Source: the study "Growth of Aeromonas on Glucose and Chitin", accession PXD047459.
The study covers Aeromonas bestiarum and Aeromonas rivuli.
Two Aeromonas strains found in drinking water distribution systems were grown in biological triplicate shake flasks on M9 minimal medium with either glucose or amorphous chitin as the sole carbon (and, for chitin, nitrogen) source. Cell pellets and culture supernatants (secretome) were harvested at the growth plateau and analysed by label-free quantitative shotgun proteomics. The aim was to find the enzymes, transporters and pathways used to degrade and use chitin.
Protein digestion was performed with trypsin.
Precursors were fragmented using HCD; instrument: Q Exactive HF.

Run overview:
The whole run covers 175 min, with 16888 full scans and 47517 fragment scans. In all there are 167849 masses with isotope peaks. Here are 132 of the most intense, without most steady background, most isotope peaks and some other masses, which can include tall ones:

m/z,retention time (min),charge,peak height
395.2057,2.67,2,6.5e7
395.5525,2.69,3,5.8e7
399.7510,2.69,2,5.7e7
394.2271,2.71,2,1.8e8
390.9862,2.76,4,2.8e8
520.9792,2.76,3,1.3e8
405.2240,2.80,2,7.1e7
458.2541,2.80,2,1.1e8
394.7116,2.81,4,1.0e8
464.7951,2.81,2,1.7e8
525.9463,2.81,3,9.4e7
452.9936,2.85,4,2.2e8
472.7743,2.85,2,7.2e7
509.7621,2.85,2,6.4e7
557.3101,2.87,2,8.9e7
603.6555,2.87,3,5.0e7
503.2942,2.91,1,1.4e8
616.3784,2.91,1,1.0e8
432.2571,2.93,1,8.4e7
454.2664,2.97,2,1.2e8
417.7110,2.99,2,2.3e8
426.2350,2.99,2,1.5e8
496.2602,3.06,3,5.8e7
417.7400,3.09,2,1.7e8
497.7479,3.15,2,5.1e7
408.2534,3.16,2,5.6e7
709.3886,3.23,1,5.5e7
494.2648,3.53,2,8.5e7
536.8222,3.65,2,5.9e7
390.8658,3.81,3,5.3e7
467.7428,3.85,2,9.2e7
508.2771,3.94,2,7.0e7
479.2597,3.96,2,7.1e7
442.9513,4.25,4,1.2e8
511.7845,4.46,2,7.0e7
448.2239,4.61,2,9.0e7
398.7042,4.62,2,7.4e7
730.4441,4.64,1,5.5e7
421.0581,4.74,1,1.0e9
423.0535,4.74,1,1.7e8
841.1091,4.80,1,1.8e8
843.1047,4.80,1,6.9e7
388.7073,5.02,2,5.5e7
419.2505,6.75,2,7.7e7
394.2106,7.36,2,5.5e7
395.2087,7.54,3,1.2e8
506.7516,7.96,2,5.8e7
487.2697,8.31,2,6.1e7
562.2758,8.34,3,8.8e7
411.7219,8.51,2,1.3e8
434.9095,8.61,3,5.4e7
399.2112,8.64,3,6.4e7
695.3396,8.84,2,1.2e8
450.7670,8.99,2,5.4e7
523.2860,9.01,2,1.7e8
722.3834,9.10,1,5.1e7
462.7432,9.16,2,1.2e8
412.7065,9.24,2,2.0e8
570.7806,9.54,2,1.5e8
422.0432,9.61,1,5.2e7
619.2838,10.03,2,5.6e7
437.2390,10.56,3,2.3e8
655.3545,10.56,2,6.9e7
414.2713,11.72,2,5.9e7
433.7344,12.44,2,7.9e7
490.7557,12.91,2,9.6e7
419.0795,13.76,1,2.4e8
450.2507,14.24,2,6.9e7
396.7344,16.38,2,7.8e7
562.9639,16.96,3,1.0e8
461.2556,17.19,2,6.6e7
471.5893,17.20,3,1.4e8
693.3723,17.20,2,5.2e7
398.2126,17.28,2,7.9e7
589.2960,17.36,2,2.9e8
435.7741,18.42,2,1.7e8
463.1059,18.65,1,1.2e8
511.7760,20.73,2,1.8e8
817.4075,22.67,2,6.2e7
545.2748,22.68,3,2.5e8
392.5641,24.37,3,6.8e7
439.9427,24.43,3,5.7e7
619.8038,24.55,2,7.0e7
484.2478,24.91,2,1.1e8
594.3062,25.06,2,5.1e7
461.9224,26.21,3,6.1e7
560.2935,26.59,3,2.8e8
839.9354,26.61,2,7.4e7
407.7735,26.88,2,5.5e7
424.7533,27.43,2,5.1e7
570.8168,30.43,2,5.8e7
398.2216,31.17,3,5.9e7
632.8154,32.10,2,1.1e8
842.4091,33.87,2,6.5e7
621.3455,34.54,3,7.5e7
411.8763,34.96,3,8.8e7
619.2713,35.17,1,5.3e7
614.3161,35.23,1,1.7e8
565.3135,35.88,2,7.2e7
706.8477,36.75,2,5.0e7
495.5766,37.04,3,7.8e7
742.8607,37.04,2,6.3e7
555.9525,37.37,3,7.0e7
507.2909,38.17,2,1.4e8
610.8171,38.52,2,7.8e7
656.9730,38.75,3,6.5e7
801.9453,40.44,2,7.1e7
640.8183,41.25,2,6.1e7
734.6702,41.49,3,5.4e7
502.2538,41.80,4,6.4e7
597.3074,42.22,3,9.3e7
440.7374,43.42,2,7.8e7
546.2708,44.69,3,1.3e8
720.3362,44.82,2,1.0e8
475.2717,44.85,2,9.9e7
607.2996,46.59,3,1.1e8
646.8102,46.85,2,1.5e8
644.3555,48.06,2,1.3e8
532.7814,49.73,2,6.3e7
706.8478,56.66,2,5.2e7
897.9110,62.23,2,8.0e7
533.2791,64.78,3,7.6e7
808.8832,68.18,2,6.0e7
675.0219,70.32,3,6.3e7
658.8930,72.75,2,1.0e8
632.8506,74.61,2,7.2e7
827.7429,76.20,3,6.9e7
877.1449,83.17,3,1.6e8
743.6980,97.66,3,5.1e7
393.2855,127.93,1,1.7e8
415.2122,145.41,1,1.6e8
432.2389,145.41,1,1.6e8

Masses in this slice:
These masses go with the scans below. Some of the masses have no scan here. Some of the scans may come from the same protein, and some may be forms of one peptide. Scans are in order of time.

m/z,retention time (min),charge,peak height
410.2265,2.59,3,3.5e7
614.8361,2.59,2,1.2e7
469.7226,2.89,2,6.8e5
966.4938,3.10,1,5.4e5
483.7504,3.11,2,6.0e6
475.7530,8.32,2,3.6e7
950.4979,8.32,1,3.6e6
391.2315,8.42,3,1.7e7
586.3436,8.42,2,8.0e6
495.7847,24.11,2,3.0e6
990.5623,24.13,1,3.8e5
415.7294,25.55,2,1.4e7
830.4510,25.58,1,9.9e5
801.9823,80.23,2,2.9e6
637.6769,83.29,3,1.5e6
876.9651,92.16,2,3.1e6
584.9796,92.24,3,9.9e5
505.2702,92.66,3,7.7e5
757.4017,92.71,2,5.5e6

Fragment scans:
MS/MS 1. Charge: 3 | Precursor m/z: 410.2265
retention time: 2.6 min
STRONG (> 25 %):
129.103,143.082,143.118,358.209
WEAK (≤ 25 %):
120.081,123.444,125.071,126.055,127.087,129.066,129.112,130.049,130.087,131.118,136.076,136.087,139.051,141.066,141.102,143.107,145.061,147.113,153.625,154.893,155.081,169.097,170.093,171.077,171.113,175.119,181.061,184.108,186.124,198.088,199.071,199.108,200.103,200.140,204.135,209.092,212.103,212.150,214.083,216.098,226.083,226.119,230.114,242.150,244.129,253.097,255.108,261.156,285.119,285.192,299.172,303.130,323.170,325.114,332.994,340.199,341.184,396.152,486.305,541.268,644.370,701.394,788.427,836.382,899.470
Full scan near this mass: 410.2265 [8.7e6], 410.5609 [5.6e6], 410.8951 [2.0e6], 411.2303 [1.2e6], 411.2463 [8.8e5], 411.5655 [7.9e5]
Peptide candidates:
1) AAGIQSGSAKPNK, probability 99%
From: Large ribosomal subunit protein uL11 (rplK, A0AAP4JEA1, Aeromonas bestiarum)
Peaks accounted for: 125.071 b2-H2O, 129.103 y1-H2O, 130.087 y1-NH3, 143.082 b2, 147.113 y1, 198.088 internal-GSA-H2O, 200.103 b3, 216.098 internal-GSA, 242.150 internal-AGI, 244.129 y2-NH3, 261.156 y2, 299.172 internal-GIQ, 303.130 internal-SGSA, 340.199 y3-H2O, 341.184 y3-NH3, 358.209 y3, 486.305 y4, 644.370 y6, 701.394 y7, 788.427 y8

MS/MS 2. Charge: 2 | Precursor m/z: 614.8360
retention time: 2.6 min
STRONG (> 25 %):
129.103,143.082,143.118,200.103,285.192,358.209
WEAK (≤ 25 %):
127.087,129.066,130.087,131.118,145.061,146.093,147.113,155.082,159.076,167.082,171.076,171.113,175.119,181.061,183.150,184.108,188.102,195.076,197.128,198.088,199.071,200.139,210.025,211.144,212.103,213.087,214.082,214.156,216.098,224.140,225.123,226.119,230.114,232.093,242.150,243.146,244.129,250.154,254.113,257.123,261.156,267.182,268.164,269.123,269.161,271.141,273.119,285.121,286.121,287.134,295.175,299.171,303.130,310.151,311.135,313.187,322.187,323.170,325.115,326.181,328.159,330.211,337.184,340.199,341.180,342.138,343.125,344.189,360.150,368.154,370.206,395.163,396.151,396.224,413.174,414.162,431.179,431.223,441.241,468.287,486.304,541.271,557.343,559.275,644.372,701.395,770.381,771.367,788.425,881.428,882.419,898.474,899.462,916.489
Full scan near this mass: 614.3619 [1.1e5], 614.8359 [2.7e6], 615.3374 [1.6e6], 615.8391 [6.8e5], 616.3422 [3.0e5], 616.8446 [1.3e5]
The same neutral mass as scan 1, in a different charge state and at about the same time. The peaks in common include that scan's b3, y1, y2, y3, y4, y6, y7 and y8.
Peptide candidates:
1) AAGIQSGSAKPNK, probability 99%
From: Large ribosomal subunit protein uL11 (rplK, A0AAP4JEA1, Aeromonas bestiarum)
Peaks accounted for: 129.103 y1-H2O, 130.087 y1-NH3, 143.082 b2, 147.113 y1, 198.088 internal-GSA-H2O, 200.103 b3, 214.082 internal-SGS-H2O, 216.098 internal-GSA, 232.093 internal-SGS, 242.150 internal-AGI, 243.146 y2-H2O, 244.129 y2-NH3, 261.156 y2, 273.119 internal-QSG, 285.192 a4, 295.175 b4-H2O, 299.171 internal-GIQ, 303.130 internal-SGSA, 313.187 b4, 340.199 y3-H2O, 341.180 y3-NH3, 358.209 y3, 360.150 internal-QSGS, 370.206 internal-AGIQ, 486.304 y4, 557.343 y5, 644.372 y6, 701.395 y7, 788.425 y8, 898.474 y9-H2O, 899.462 y9-NH3, 916.489 y9

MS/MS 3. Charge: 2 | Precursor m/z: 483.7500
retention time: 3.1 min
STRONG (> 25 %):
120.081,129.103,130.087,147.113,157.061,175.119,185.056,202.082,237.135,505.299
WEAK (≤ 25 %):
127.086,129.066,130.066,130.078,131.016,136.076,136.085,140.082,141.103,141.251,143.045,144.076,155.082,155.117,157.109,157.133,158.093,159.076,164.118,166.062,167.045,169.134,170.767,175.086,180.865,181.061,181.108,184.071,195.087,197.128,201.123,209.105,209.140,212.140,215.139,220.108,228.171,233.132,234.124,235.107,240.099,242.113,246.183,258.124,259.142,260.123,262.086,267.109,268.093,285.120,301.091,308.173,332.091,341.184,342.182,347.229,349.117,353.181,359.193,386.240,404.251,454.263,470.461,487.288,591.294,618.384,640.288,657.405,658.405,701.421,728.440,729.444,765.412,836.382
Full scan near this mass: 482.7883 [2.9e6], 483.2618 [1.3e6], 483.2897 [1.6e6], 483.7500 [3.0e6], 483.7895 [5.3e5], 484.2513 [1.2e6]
Peptide candidates:
1) SNM(+15.99)ITGTVK, probability 99%
From: Cold-shock protein (KAM343_43460, A0A3N6T771, Aeromonas caviae)
Peaks accounted for: 129.103 y1-H2O, 130.087 y1-NH3, 147.113 y1, 184.071 b2-H2O, 185.056 b2-NH3, 202.082 b2, 228.171 y2-H2O, 242.113 internal-TGT-H2O, 246.183 y2, 260.123 internal-TGT, 285.120 b3-CH4SO, 332.091 b3-NH3, 347.229 y3, 349.117 b3, 359.193 internal-TGTV, 386.240 y4-H2O, 404.251 y4, 487.288 y5-H2O, 505.299 y5, 618.384 y6, 701.421 y7-CH4SO, 765.412 y7

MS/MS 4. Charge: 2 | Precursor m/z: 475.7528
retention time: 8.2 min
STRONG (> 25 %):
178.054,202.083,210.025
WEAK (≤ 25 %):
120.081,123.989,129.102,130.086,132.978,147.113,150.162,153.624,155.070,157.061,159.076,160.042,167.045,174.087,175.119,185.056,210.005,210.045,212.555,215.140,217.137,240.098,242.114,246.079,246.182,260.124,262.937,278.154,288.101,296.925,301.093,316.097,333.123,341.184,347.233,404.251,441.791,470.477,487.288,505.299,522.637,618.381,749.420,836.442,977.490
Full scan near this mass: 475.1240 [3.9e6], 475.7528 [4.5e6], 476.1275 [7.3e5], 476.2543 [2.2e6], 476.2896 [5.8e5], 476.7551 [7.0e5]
Against scan 3, this peptide measures about 15.99 Da lighter. The peaks in common include scan 3's b2, y1, y2, y3, y4, y5 and y6. Moved by the same mass: scan 3's b3 to 333.123, y7 to 749.420.
Peptide candidates:
1) SNMITGTVK, probability 99%
From: Cold-shock protein (KAM343_43460, A0A3N6T771, Aeromonas caviae)
Peaks accounted for: 129.102 y1-H2O, 130.086 y1-NH3, 147.113 y1, 174.087 a2, 185.056 b2-NH3, 202.083 b2, 242.114 internal-TGT-H2O, 246.182 y2, 260.124 internal-TGT, 316.097 b3-NH3, 333.123 b3, 347.233 y3, 404.251 y4, 487.288 y5-H2O, 505.299 y5, 618.381 y6, 749.420 y7

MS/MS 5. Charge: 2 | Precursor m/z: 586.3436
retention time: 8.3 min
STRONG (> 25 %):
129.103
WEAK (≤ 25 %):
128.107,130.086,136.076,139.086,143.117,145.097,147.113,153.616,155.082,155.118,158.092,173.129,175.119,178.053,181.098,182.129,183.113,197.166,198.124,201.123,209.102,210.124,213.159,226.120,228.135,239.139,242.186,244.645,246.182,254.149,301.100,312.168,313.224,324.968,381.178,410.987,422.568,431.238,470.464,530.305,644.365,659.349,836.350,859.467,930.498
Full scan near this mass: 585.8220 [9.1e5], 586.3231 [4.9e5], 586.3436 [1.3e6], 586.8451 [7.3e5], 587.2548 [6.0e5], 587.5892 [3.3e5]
Peptide candidates:
1) IKASLEVAGQR, probability 98%
From: Small ribosomal subunit protein uS4 (rpsD, A0AAP4N2A0, Aeromonas bestiarum)
Peaks accounted for: 158.092 y1-NH3, 175.119 y1, 242.186 b2, 313.224 b3, 431.238 y4, 530.305 y5, 659.349 y6, 859.467 y8, 930.498 y9

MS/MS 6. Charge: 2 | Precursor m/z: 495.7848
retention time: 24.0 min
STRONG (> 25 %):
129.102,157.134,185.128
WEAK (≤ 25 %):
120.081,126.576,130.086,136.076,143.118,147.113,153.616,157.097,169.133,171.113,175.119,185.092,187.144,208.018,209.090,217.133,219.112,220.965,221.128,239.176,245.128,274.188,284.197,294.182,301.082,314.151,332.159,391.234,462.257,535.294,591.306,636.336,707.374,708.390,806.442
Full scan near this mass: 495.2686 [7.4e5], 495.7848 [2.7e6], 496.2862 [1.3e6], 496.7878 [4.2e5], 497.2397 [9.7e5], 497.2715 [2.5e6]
Peptide candidates:
1) AIVATGSPFK, probability 99%
From: NAD-dependent malic enzyme (OB935_06270, A0AAW7HXQ8, Aeromonas bestiarum)
Peaks accounted for: 120.081 immonium F, 129.102 y1-H2O, 130.086 y1-NH3, 143.118 internal-VA-CO, 147.113 y1, 157.097 internal-SP-CO, 157.134 a2, 171.113 internal-VA, 185.092 internal-SP, 185.128 b2, 217.133 internal-PF-CO, 245.128 internal-PF, 284.197 b3, 294.182 y2, 314.151 internal-SPF-H2O, 332.159 internal-SPF, 391.234 y3, 535.294 y5, 636.336 y6, 707.374 y7, 806.442 y8

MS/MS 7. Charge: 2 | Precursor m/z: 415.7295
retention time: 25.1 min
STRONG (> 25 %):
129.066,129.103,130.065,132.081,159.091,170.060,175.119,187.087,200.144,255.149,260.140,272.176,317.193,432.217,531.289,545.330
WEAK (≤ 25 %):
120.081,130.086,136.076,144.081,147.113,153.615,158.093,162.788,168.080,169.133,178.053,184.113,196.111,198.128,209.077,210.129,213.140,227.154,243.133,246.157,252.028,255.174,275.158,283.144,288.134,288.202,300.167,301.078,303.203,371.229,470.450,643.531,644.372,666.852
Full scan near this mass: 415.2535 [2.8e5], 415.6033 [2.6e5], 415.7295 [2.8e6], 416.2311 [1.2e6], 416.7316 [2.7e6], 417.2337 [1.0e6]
Peptide candidates:
1) WLVDAAR, probability 99%
From: Small ribosomal subunit protein uS7 (rpsG, A0AAP4JDW5, Aeromonas bestiarum)
Peaks accounted for: 158.093 y1-NH3, 159.091 immonium W, 175.119 y1, 246.157 y2, 272.176 a2, 300.167 b2, 317.193 y3, 432.217 y4, 531.289 y5, 644.372 y6

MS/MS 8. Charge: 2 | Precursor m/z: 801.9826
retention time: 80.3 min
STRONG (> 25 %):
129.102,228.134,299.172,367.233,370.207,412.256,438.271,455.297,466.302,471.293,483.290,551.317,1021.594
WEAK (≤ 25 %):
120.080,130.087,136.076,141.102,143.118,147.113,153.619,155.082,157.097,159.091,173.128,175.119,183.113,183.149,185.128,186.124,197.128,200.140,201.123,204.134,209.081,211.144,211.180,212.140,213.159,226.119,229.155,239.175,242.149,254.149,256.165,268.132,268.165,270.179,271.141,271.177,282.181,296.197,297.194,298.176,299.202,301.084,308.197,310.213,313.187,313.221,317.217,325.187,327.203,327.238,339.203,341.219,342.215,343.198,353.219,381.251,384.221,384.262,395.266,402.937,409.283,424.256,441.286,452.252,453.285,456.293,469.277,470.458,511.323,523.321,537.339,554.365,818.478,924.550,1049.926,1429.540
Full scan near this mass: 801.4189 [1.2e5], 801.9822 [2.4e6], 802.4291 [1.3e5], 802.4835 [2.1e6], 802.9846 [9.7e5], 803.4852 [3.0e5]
Peptide candidates:
1) AGVLAAVPPLSGVPGIGK, probability 99%
From: Outer membrane protein transport protein (OB935_09810, A0ABT7PYK3, Aeromonas bestiarum)
Peaks accounted for: 129.102 y1-H2O, 130.087 y1-NH3, 147.113 y1, 186.124 y2-H2O, 200.140 a3, 204.134 y2, 228.134 b3, 242.149 internal-AAV, 254.149 internal-GVP, 256.165 internal-LAA, 268.165 internal-AVP, 270.179 internal-GVL, 298.176 internal-PLS, 308.197 internal-PPL, 313.221 a4, 317.217 y3, 325.187 internal-PGIG, 339.203 internal-AAVP, 341.219 b4, 367.233 internal-VPGI, 384.262 a5, 412.256 b5, 452.252 internal-PPLSG, 455.297 a6, 471.293 y5, 483.290 b6, 551.317 internal-PPLSGV, 924.550 y10, 1021.594 y11

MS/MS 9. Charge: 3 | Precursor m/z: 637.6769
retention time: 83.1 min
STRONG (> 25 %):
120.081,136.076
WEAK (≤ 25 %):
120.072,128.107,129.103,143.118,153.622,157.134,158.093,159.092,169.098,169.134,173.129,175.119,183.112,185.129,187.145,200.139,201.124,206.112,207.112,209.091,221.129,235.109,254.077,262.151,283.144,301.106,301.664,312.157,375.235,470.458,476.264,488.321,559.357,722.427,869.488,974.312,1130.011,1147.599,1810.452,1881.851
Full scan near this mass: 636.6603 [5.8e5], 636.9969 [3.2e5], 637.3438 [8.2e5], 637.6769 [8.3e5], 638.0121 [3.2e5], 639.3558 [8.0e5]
Peptide candidates:
1) ALQDRNETLFYALLSR picked at isotope +1, probability 99%
From: NAD-dependent malic enzyme (OB935_06270, A0AAW7HXQ8, Aeromonas bestiarum)
Peaks accounted for: 120.081 immonium F, 136.076 immonium Y, 157.134 a2, 158.093 y1-NH3, 173.129 internal-LS-CO, 175.119 y1, 183.112 internal-LS-H2O, 185.129 b2, 201.124 internal-LS, 207.112 internal-YA-CO, 235.109 internal-YA, 262.151 y2, 375.235 y3, 488.321 y4, 559.357 y5, 722.427 y6, 869.488 y7

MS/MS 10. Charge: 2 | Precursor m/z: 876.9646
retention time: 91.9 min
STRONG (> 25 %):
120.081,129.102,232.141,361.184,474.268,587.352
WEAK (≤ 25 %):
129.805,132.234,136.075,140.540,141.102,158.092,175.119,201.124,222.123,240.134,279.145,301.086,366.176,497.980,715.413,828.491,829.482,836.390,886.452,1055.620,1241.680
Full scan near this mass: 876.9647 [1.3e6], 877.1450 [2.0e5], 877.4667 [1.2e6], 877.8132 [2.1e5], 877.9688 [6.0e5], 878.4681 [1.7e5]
Peptide candidates:
1) (-17.03)-QKGNTGENLLQLLEGR, probability 99%
From: Small ribosomal subunit protein uS4 (rpsD, A0AAP4N2A0, Aeromonas bestiarum)
Peaks accounted for: 158.092 y1-NH3, 175.119 y1, 222.123 b2-H2O, 232.141 y2, 240.134 b2, 279.145 b3-H2O, 361.184 y3, 474.268 y4, 587.352 y5, 715.413 y6, 828.491 y7, 1055.620 y9, 1241.680 y11

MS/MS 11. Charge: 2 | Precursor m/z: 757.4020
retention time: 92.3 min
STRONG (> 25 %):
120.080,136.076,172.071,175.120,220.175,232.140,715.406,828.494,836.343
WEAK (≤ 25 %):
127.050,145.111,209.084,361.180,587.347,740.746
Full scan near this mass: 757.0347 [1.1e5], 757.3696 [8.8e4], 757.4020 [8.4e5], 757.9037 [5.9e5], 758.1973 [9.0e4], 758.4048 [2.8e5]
Relative to scan 10, this peptide measures about 239.13 Da lighter. Recurring here: that scan's y1, y2, y3, y5, y6 and y7.
Peptide candidates:
1) GNTGENLLQLLEGR, probability 99%
From: Small ribosomal subunit protein uS4 (rpsD, A0AAP4N2A0, Aeromonas bestiarum)
Peaks accounted for: 172.071 b2, 175.120 y1, 232.140 y2, 361.180 y3, 587.347 y5, 715.406 y6, 828.494 y7

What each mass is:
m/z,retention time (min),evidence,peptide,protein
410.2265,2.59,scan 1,AAGIQSGSAKPNK,rplK
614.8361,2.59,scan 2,AAGIQSGSAKPNK,rplK
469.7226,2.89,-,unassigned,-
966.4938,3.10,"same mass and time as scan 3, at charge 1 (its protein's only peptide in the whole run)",SNM(+15.99)ITGTVK,Cold-shock protein (A0A3N6T771) (rests on one peptide)
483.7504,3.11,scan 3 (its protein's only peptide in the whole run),SNM(+15.99)ITGTVK,Cold-shock protein (A0A3N6T771) (rests on one peptide)
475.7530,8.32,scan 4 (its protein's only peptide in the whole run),SNMITGTVK,Cold-shock protein (A0A3N6T771) (rests on one peptide)
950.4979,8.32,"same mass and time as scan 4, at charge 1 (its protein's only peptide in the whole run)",SNMITGTVK,Cold-shock protein (A0A3N6T771) (rests on one peptide)
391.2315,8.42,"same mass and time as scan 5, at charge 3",IKASLEVAGQR,rpsD
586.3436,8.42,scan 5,IKASLEVAGQR,rpsD
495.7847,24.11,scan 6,AIVATGSPFK,NAD-dependent malic enzyme (A0AAW7HXQ8)
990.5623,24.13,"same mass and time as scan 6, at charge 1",AIVATGSPFK,NAD-dependent malic enzyme (A0AAW7HXQ8)
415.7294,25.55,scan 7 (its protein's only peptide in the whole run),WLVDAAR,rpsG (rests on one peptide)
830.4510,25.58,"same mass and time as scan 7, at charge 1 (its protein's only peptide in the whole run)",WLVDAAR,rpsG (rests on one peptide)
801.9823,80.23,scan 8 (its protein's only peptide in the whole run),AGVLAAVPPLSGVPGIGK,Outer membrane protein transport protein (A0ABT7PYK3) (rests on one peptide)
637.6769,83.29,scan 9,ALQDRNETLFYALLSR picked at isotope +1,NAD-dependent malic enzyme (A0AAW7HXQ8)
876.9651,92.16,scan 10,(-17.03)-QKGNTGENLLQLLEGR,rpsD
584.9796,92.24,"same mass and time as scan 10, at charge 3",(-17.03)-QKGNTGENLLQLLEGR,rpsD
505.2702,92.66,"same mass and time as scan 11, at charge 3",GNTGENLLQLLEGR,rpsD
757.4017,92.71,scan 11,GNTGENLLQLLEGR,rpsD

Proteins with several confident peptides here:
- Scans 5, 10 and 11: 3 peptides of Small ribosomal subunit protein uS4 (rpsD, A0AAP4N2A0, Aeromonas bestiarum). These scans cover residues 82-97 and 155-165 of its 206 residues.
- Scans 6 and 9: 2 peptides of NAD-dependent malic enzyme (OB935_06270, A0AAW7HXQ8, Aeromonas bestiarum). These scans cover residues 86-101 and 446-455 of its 571 residues.